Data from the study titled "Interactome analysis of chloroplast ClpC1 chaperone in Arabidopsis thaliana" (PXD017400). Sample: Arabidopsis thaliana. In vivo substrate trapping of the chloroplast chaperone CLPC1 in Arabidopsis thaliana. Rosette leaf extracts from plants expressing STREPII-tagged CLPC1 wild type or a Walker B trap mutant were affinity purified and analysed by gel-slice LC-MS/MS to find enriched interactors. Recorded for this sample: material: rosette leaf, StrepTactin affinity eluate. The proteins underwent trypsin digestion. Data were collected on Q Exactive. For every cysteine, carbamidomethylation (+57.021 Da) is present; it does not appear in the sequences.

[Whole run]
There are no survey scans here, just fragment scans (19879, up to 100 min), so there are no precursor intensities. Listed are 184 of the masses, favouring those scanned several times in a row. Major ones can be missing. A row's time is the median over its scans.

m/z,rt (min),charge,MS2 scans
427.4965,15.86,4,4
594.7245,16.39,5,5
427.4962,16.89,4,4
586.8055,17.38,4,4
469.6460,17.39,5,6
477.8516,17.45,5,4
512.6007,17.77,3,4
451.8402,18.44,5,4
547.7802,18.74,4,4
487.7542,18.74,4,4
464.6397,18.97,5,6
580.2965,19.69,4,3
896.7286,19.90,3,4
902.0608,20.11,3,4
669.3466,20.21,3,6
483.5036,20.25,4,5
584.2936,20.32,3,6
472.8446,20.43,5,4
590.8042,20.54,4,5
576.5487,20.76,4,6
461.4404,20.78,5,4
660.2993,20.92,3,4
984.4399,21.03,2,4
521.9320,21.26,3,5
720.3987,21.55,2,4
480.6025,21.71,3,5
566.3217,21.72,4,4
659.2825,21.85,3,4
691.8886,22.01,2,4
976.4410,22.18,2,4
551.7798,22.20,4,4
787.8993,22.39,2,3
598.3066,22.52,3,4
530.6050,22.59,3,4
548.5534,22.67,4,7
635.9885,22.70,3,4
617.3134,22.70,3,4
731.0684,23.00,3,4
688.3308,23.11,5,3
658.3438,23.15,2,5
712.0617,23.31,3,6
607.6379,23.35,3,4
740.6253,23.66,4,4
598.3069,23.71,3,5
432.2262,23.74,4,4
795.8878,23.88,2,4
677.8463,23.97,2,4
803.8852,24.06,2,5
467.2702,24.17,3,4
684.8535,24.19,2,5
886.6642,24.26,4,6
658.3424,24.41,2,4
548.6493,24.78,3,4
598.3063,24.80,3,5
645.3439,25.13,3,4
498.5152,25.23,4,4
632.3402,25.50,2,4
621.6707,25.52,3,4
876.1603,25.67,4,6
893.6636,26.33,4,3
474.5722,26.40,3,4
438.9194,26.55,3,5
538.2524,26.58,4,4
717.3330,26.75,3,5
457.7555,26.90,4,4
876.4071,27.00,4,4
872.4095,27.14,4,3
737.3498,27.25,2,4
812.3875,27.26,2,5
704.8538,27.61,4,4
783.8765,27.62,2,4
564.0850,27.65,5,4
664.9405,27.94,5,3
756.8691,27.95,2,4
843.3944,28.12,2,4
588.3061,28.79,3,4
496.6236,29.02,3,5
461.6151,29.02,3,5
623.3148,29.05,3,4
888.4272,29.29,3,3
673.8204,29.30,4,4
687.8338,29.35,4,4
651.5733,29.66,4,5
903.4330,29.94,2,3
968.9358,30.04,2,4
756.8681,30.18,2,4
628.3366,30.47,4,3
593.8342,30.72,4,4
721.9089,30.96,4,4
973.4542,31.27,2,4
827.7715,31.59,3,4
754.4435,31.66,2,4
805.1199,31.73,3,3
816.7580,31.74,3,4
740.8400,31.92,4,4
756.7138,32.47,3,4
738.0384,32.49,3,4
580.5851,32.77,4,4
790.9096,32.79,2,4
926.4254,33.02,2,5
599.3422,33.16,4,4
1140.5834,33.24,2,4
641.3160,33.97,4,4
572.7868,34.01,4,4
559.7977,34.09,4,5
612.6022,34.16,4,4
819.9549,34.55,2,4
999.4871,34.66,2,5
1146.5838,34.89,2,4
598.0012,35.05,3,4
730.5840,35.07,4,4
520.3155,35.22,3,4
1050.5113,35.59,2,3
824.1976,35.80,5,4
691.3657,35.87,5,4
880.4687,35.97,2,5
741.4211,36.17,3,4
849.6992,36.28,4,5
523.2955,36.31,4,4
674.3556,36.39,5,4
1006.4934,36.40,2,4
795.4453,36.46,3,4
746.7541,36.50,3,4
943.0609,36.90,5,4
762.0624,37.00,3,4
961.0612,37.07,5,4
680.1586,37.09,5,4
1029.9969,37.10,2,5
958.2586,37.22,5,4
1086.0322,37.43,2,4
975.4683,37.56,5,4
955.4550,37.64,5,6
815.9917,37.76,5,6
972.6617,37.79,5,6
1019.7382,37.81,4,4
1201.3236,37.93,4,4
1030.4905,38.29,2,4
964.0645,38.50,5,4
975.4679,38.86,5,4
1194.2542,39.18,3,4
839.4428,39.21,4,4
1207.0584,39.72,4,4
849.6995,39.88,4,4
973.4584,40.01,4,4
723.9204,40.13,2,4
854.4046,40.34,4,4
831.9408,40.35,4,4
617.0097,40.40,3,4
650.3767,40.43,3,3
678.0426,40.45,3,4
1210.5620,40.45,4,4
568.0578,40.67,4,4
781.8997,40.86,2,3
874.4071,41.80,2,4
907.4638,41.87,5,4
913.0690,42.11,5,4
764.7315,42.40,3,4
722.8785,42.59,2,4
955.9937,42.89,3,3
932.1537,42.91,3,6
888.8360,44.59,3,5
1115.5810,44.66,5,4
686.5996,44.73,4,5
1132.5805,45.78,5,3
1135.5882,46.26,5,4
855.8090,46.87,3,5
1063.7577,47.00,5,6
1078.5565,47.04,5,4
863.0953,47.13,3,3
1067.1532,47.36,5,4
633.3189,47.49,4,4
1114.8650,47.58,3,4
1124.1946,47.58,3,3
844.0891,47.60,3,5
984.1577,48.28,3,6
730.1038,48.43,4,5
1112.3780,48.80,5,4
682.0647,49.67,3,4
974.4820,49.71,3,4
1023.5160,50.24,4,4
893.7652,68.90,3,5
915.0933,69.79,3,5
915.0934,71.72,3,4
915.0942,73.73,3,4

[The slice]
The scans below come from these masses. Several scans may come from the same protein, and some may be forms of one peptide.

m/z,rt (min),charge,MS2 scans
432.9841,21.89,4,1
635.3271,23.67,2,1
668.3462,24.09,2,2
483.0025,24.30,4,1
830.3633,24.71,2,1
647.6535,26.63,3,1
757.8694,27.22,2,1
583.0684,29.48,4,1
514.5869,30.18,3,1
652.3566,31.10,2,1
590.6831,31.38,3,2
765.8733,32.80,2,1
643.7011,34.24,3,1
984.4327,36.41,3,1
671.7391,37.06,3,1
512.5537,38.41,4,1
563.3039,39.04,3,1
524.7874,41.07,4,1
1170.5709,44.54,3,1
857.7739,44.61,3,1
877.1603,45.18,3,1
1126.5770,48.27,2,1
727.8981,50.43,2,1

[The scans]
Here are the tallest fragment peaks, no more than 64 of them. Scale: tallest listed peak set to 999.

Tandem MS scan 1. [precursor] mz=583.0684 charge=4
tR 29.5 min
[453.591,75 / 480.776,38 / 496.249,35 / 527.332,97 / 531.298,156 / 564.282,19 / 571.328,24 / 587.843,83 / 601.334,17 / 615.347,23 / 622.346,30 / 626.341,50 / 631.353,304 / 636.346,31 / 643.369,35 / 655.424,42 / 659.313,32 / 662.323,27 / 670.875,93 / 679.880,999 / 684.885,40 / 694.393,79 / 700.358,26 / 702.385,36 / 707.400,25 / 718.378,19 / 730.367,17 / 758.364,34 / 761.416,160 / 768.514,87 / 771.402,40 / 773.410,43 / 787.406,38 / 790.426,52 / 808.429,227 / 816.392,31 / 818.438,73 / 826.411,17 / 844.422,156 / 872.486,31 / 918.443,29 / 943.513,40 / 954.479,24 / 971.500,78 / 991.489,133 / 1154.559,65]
Candidates: {"KPSPGNLNYPSITAVFPTNRR": 0.90}
Fragment matches: {"453.59": "y12³⁺", "480.78": "y8²⁺", "531.30": "y9²⁺", "564.28": "b6-NH3", "587.84": "y10²⁺", "622.35": "y11-H2O²⁺", "626.34": "y5-NH3", "631.35": "y11²⁺", "643.37": "y5", "670.88": "y12-H2O²⁺", "679.88": "y12²⁺", "694.39": "b7", "761.42": "y13²⁺", "773.41": "y6-NH3", "790.43": "y6", "808.43": "b8", "818.44": "y14²⁺", "872.49": "y7-NH3", "943.51": "y8-NH3", "954.48": "b9-NH3", "971.50": "b9", "991.49": "b19-NH3²⁺"}

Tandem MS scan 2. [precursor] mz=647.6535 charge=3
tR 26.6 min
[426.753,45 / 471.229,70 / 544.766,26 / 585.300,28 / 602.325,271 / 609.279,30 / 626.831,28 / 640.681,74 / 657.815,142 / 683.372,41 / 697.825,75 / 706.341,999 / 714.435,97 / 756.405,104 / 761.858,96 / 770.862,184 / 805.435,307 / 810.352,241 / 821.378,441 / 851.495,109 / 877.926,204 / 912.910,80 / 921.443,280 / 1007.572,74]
Candidates: {"VSLTEPPEEEIDPCR[Methyl]R": 0.75, "VSLTEPPEEEIDPCRR[Methyl]": 0.05}
Fragment matches (best match): {"471.23": "y7-H2O²⁺", "544.77": "y8²⁺", "585.30": "y4-NH3", "602.33": "y4", "609.28": "y9²⁺", "657.82": "y10²⁺", "697.83": "y11-NH3²⁺", "706.34": "y11²⁺", "761.86": "y12-H2O²⁺", "770.86": "y12²⁺", "821.38": "y13²⁺", "877.93": "y14²⁺", "921.44": "y15²⁺"}

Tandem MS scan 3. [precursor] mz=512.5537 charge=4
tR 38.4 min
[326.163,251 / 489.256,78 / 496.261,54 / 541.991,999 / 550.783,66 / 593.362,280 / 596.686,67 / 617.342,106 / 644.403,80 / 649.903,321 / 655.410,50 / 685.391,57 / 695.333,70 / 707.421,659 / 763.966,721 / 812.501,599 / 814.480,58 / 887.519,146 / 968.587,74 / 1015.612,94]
Candidates: {"FLYPLDIGIKDKIEAIAK": 0.90}
Fragment matches: {"541.99": "y15³⁺", "593.36": "y11²⁺", "644.40": "y6", "649.90": "y12²⁺", "707.42": "y13²⁺", "763.97": "y14²⁺", "812.50": "y15²⁺", "887.52": "y8", "1015.61": "y9"}

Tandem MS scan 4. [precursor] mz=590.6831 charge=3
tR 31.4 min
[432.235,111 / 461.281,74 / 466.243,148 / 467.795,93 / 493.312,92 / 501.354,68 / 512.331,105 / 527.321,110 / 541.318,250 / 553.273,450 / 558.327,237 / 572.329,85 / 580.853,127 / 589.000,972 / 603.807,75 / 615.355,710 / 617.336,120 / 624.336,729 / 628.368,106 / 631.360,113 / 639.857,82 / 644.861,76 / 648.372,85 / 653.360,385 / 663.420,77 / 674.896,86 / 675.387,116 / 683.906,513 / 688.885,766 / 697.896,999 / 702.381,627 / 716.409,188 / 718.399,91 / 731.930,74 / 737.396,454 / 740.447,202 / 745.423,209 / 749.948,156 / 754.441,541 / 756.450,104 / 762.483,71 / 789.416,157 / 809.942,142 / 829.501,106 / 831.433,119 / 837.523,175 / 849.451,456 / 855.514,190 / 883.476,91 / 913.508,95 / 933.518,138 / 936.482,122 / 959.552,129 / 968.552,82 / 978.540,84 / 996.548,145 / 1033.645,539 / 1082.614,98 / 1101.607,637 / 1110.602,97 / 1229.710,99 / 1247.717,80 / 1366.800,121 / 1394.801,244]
Candidates: {"GTIVGIKPAPVIASFSGR": 0.90}
Fragment matches: {"466.24": "y4", "467.80": "b10²⁺", "553.27": "y5", "615.36": "y12²⁺", "737.40": "y7", "749.95": "y15²⁺", "837.52": "b9", "933.52": "y9", "1033.65": "b11", "1101.61": "y11", "1229.71": "y12"}

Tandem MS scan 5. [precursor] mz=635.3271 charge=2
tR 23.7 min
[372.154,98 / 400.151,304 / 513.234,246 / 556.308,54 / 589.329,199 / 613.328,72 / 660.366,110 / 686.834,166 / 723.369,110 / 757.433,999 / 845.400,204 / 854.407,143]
Candidates: {"[Gln->pyro-Glu]-QSSNLPAGSGQLK": 0.90}
Fragment matches: {"372.15": "a4", "400.15": "b4", "513.23": "b5", "589.33": "y6", "660.37": "y7", "757.43": "y8"}

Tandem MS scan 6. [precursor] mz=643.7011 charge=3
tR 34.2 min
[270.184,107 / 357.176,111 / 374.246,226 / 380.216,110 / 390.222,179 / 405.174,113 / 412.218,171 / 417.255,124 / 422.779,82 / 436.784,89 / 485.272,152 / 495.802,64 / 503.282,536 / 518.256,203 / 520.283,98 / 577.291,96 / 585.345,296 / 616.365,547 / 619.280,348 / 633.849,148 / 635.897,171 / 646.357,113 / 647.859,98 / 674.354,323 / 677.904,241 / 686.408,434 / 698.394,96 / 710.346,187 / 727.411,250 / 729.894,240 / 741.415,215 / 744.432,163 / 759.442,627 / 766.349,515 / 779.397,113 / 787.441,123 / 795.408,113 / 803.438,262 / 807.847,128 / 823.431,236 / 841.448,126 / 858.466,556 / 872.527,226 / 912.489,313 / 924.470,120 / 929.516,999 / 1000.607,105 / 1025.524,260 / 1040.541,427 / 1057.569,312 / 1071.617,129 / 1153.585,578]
Candidates: {"IKLFEQIQANQLENLK": 0.99}
Fragment matches: {"357.18": "internal LEN", "374.25": "y3", "485.27": "y4-H2O", "503.28": "y4", "520.28": "y9-H2O²⁺", "616.37": "y5", "727.41": "y6-NH3", "741.42": "b6-H2O", "744.43": "y6", "759.44": "b6", "779.40": "y13-NH3²⁺", "841.45": "y7-NH3", "858.47": "y7", "872.53": "b7", "912.49": "y8-NH3", "929.52": "y8", "1040.54": "y9-NH3", "1057.57": "y9", "1071.62": "b9"}

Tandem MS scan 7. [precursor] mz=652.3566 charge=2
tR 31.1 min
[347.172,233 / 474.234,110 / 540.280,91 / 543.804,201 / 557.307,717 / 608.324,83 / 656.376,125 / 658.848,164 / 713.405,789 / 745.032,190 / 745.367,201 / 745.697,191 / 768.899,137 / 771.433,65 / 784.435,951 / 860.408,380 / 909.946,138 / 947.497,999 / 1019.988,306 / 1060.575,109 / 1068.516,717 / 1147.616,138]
Candidates: {"GVSLYAGVPLN[Deamidated]GR": 0.90}
Fragment matches: {"347.17": "y3", "540.28": "y5-NH3", "557.31": "y5", "656.38": "y6", "784.44": "y8", "947.50": "y9", "1060.58": "y10", "1147.62": "y11"}

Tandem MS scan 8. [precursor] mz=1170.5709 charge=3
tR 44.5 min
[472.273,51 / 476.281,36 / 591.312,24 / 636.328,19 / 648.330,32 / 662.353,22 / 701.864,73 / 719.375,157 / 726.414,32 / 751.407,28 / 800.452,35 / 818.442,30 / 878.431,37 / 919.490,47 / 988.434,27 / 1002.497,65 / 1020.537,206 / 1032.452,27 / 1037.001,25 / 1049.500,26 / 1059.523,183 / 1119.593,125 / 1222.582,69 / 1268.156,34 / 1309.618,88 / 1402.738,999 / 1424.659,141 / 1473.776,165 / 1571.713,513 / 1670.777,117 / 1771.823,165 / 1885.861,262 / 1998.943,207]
Candidates: {"GIFVSSSAGNEGPN[Deamidated]GM[Oxidation]SVTNLAPWVTTVGASTIDR": 0.75, "GIFVSSSAGNEGPNGM[Oxidation]SVTN[Deamidated]LAPWVTTVGASTIDR": 0.15}
Fragment matches (best match): {"591.31": "b6", "662.35": "y6", "701.86": "y13²⁺", "719.38": "y7", "818.44": "y8", "919.49": "y9", "1020.54": "y10", "1032.45": "b11-NH3", "1049.50": "b11", "1059.52": "y20-NH3²⁺", "1119.59": "y11", "1222.58": "y24-NH3²⁺", "1402.74": "y13", "1473.78": "y14"}

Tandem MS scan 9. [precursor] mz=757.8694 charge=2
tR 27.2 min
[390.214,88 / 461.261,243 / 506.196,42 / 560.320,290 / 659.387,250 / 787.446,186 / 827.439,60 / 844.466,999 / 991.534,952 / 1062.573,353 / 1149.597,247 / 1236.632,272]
Candidates: {"YDSSAFGQVVATNR": 0.99}
Fragment matches: {"390.21": "y3", "506.20": "b5-H2O", "560.32": "y5", "659.39": "y6", "787.45": "y7", "827.44": "y8-NH3", "844.47": "y8", "991.53": "y9", "1062.57": "y10", "1149.60": "y11", "1236.63": "y12"}

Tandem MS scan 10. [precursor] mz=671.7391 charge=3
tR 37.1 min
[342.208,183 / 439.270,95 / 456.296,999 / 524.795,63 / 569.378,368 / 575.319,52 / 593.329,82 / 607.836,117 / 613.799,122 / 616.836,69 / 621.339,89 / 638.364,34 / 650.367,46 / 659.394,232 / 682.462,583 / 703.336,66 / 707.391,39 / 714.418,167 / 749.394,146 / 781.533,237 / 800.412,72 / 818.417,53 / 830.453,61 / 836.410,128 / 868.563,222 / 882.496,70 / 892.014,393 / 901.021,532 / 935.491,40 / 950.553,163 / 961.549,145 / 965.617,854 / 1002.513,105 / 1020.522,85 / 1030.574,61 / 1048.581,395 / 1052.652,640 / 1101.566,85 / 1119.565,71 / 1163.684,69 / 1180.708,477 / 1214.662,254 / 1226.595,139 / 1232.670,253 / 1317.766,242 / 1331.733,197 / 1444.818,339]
Candidates: {"LVELLQHQSPSVLIPALR": 0.99}
Fragment matches: {"439.27": "y4-NH3", "456.30": "y4", "524.80": "b9²⁺", "569.38": "y5", "607.84": "b11-H2O²⁺", "616.84": "b11²⁺", "659.39": "y12²⁺", "682.46": "y6", "714.42": "y13-H2O²⁺", "781.53": "y7", "868.56": "y8", "892.01": "y16-H2O²⁺", "901.02": "y16²⁺", "950.55": "y17²⁺", "961.55": "b8", "965.62": "y9", "1030.57": "b9-H2O", "1048.58": "b9", "1052.65": "y10", "1163.68": "y11-NH3", "1180.71": "y11", "1214.66": "b11-H2O", "1232.67": "b11", "1317.77": "y12", "1331.73": "b12", "1444.82": "b13"}

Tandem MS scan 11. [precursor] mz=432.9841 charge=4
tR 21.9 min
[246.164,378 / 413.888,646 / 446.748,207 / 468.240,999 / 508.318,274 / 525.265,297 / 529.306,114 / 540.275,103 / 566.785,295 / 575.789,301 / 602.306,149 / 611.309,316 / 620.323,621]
Candidates: {"AHKDLAHFETAYVVK": 0.60}
Fragment matches: {"508.32": "y4", "525.27": "b9²⁺", "566.79": "b10-H2O²⁺", "575.79": "b10²⁺", "602.31": "b11-H2O²⁺", "611.31": "b11²⁺"}

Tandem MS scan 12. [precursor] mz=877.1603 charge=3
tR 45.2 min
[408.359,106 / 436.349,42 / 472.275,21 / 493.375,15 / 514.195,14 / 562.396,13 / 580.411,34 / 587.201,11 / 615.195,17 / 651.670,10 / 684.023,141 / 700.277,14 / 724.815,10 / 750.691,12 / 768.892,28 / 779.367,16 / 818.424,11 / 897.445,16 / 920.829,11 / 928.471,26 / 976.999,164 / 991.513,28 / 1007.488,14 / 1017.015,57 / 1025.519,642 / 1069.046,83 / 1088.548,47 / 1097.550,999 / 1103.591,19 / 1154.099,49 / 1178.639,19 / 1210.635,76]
Candidates: none found

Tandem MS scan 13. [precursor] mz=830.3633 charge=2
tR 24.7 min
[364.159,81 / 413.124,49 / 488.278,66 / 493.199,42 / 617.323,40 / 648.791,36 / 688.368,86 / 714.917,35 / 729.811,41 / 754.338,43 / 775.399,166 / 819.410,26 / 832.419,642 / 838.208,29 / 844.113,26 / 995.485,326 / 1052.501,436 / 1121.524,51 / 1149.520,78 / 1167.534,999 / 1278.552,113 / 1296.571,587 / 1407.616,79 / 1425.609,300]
Candidates: {"YAEEN[Deamidated]GYGSAEEAIR": 0.99}
Fragment matches: {"488.28": "y4", "493.20": "b4", "617.32": "y5", "648.79": "y12²⁺", "688.37": "y6", "775.40": "y7", "832.42": "y8", "995.49": "y9", "1052.50": "y10", "1149.52": "y11-H2O", "1167.53": "y11", "1278.55": "y12-H2O", "1296.57": "y12", "1407.62": "y13-H2O", "1425.61": "y13"}

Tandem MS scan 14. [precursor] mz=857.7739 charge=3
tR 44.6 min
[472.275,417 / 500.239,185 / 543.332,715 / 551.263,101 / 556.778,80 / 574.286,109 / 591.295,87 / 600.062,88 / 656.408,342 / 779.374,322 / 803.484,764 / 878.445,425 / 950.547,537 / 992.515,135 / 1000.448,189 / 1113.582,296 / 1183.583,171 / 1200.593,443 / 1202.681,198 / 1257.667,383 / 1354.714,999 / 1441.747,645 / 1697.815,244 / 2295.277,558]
Candidates: {"QELFFSHQLSPGSYFFLPLGTR": 0.90}
Fragment matches: {"500.24": "b8-H2O²⁺", "543.33": "y5", "556.78": "b9-H2O²⁺", "656.41": "y6", "803.48": "y7", "950.55": "y8", "1000.45": "b8-NH3", "1257.67": "y11", "1354.71": "y12", "1441.75": "y13"}

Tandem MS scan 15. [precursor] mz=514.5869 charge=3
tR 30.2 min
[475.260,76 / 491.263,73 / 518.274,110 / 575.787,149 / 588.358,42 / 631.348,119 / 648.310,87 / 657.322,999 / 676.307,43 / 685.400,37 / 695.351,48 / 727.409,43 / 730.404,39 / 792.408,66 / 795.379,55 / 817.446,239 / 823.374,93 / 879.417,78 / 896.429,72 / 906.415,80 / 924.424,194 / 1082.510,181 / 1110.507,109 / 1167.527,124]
Candidates: {"DIYDRSPGFTWGK": 0.99}
Fragment matches: {"491.26": "y4", "518.27": "y9²⁺", "575.79": "y10²⁺", "648.31": "y11-H2O²⁺", "657.32": "y11²⁺", "695.35": "y6", "792.41": "y7"}

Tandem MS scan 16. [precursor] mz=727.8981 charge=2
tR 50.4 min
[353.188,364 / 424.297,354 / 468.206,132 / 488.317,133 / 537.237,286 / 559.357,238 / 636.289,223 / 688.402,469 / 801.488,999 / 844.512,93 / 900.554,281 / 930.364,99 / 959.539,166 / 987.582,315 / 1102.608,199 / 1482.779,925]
Candidates: {"[Gln->pyro-Glu]-QIQDSVLEAILSR": 0.99}
Fragment matches: {"353.19": "b3", "468.21": "b4", "488.32": "y4", "537.24": "b5-H2O", "559.36": "y5", "636.29": "b6-H2O", "688.40": "y6", "801.49": "y7", "900.55": "y8", "987.58": "y9", "1102.61": "y10"}

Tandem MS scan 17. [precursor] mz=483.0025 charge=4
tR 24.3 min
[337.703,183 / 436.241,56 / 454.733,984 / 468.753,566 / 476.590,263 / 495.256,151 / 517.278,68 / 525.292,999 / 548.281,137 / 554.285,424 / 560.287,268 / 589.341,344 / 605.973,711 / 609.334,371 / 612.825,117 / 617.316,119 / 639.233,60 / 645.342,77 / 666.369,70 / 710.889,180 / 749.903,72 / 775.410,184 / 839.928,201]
Candidates: {"LHEENEKLFDRLTER": 0.99}
Fragment matches: {"337.70": "y5²⁺", "436.24": "y10³⁺", "454.73": "y14⁴⁺", "468.75": "y7²⁺", "517.28": "y12³⁺", "525.29": "y8²⁺", "560.29": "y13³⁺", "589.34": "y9²⁺", "605.97": "y14³⁺", "645.34": "y10-NH3²⁺", "710.89": "y11²⁺", "775.41": "y12²⁺", "839.93": "y13²⁺"}

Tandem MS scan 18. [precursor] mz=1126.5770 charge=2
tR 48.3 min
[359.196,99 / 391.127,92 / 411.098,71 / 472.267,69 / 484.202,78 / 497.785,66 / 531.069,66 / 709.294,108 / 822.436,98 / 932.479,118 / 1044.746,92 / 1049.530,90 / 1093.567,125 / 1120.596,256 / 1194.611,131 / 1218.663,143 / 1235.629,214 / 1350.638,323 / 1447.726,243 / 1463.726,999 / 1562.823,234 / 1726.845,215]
Candidates: {"LNELGYVLDDGQLSNLFWR": 0.90}
Fragment matches: {"822.44": "y6", "1120.60": "y9", "1235.63": "y10", "1350.64": "y11", "1463.73": "y12", "1562.82": "y13", "1726.85": "b16-H2O"}

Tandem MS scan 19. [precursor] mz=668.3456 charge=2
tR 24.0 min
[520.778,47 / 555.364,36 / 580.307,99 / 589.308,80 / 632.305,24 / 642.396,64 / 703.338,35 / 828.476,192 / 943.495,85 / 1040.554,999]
Candidates: {"SAHPDWSPAVIR": 0.99}
Fragment matches: {"520.78": "y9²⁺", "555.36": "y5", "580.31": "y10-H2O²⁺", "589.31": "y10²⁺", "642.40": "y6", "828.48": "y7", "943.50": "y8", "1040.55": "y9"}

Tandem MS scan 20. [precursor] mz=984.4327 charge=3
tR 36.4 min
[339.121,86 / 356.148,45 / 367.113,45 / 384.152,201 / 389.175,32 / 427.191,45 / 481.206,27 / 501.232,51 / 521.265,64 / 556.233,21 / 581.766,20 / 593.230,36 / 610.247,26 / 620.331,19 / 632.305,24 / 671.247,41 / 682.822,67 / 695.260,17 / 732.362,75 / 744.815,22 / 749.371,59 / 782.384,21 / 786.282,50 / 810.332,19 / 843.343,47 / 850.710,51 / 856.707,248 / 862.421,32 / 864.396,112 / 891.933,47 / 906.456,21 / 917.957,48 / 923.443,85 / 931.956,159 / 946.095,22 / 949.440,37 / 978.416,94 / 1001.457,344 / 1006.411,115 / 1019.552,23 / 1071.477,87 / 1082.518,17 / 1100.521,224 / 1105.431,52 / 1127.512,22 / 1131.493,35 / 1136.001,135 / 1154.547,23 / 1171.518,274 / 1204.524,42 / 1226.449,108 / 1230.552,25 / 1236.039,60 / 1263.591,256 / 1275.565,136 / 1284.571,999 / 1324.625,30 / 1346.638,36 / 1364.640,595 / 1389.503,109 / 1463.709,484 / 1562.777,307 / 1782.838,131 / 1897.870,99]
Candidates: {"DPGNPEAEEDDGYVVTYVHDEVTGESK": 0.99}
Fragment matches: {"384.15": "b4", "481.21": "b5", "501.23": "y9²⁺", "521.27": "y5", "593.23": "b6-NH3", "610.25": "b6", "620.33": "y6", "632.31": "y11²⁺", "682.82": "y12²⁺", "732.36": "y13²⁺", "749.37": "y7", "810.33": "b8", "864.40": "y8", "891.93": "y16²⁺", "946.10": "y26³⁺", "949.44": "y17²⁺", "978.42": "parent-H2O³⁺", "1001.46": "y9", "1071.48": "y19²⁺", "1082.52": "y10-H2O", "1100.52": "y10", "1136.00": "y20²⁺", "1171.52": "y21²⁺", "1226.45": "b12", "1236.04": "y22²⁺", "1263.59": "y11", "1275.57": "y23-H2O²⁺", "1284.57": "y23²⁺", "1346.64": "y12-H2O", "1364.64": "y12", "1389.50": "b13", "1463.71": "y13", "1562.78": "y14", "1782.84": "y16", "1897.87": "y17"}

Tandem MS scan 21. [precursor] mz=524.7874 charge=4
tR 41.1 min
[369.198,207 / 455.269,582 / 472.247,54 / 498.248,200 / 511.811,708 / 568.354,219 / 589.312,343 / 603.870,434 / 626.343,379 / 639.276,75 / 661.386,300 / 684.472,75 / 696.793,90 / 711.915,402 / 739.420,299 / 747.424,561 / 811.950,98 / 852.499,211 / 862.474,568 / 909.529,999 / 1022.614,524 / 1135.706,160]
Candidates: {"GIAMTEATDALIGLIKEHGR": 0.99}
Fragment matches: {"369.20": "y3", "455.27": "y8²⁺", "498.25": "y4", "511.81": "y9²⁺", "568.35": "y10²⁺", "603.87": "y11²⁺", "626.34": "y5", "661.39": "y12²⁺", "711.92": "y13²⁺", "739.42": "y6", "747.42": "y14²⁺", "811.95": "y15²⁺", "852.50": "y7", "862.47": "y16²⁺", "909.53": "y8", "1022.61": "y9", "1135.71": "y10"}

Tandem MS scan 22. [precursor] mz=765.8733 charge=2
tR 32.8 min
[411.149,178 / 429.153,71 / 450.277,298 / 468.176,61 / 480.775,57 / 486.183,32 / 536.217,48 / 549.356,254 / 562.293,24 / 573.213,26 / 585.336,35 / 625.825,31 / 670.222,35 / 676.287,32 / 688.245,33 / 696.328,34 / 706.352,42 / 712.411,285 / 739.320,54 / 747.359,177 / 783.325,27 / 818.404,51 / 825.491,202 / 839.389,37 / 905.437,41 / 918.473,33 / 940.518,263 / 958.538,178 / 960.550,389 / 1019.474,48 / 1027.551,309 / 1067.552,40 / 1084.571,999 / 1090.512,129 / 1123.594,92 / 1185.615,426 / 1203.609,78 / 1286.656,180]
Candidates: {"EDTTGSDLYVGFVK": 0.99}
Fragment matches: {"429.15": "b4-H2O", "450.28": "y4", "486.18": "b5-H2O", "573.21": "b6-H2O", "688.25": "b7-H2O", "712.41": "y6", "825.49": "y7", "940.52": "y8", "1027.55": "y9", "1067.55": "y10-NH3", "1084.57": "y10", "1185.62": "y11", "1286.66": "y12"}

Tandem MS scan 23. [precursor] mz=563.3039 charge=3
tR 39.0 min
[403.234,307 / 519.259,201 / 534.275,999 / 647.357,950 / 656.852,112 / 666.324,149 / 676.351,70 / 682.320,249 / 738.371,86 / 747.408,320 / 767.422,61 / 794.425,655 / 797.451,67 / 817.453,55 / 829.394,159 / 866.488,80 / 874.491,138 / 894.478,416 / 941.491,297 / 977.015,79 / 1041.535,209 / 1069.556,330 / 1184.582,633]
Candidates: {"VIYKDGAFFLMDLR": 0.99}
Fragment matches: {"403.23": "y3", "534.28": "y4", "647.36": "y5", "656.85": "y11²⁺", "738.37": "y12²⁺", "747.41": "b7", "794.43": "y6", "894.48": "b8", "941.49": "y7", "1041.54": "b9", "1069.56": "y9", "1184.58": "y10"}

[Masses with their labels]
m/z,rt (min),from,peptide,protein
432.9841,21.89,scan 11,AHKDLAHFETAYVVK (uncertain),"PMRT15, if the peptide is right"
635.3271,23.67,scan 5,[Gln->pyro-Glu]-QSSNLPAGSGQLK,Flocculation protein (DUF1296) (Q0WUY5)
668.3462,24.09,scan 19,SAHPDWSPAVIR,SBT1.6
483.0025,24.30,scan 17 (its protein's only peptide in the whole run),LHEENEKLFDRLTER,KIN14A (rests on one peptide)
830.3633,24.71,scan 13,YAEEN[Deamidated]GYGSAEEAIR,THIC
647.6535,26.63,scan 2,VSLTEPPEEEIDPCR[Methyl]R (uncertain),"ISPG, if the peptide is right"
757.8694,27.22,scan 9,YDSSAFGQVVATNR,BAM3
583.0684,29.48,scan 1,KPSPGNLNYPSITAVFPTNRR,SBT1.6
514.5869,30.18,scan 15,DIYDRSPGFTWGK,ZEP
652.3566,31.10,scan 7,GVSLYAGVPLN[Deamidated]GR,SBT1.6
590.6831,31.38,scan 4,GTIVGIKPAPVIASFSGR,SBT1.6
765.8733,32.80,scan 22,EDTTGSDLYVGFVK,BAM3
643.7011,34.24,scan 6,IKLFEQIQANQLENLK,THRRS
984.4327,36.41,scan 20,DPGNPEAEEDDGYVVTYVHDEVTGESK,CCD4
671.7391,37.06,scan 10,LVELLQHQSPSVLIPALR,Importin subunit alpha (A0A178V0W7)
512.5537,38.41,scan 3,FLYPLDIGIKDKIEAIAK,THFS
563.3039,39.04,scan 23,VIYKDGAFFLMDLR,ZEP
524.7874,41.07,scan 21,GIAMTEATDALIGLIKEHGR,ISPG
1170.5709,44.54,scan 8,GIFVSSSAGNEGPN[Deamidated]GM[Oxidation]SVTNLAPWVTTVGASTIDR (uncertain),SBT1.6
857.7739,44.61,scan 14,QELFFSHQLSPGSYFFLPLGTR,THRRS
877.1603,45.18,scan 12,unknown,-
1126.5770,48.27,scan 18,LNELGYVLDDGQLSNLFWR,IPMS2
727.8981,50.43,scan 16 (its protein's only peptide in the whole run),[Gln->pyro-Glu]-QIQDSVLEAILSR,GH3.15 (rests on one peptide)

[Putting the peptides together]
- Scans 1, 4, 7, 8 and 19: 5 peptides of Subtilisin-like protease SBT1.6 (SBT1.6, O49607). These scans cover residues 302-336, 352-364, 471-488, 553-564 and 648-668 of its 764 residues.
- Scans 6 and 14: 2 peptides of Threonine--tRNA ligase, mitochondrial 1 (THRRS, O04630). These scans cover residues 53-68 and 324-345 of its 709 residues.
- Scans 9 and 22: 2 peptides of Beta-amylase 3, chloroplastic (BAM3, O23553). These scans cover residues 462-475 and 522-535 of its 548 residues.
- Scans 15 and 23: 2 peptides of Zeaxanthin epoxidase, chloroplastic (ZEP, Q9FGC7). These scans cover residues 353-365 and 587-600 of its 667 residues.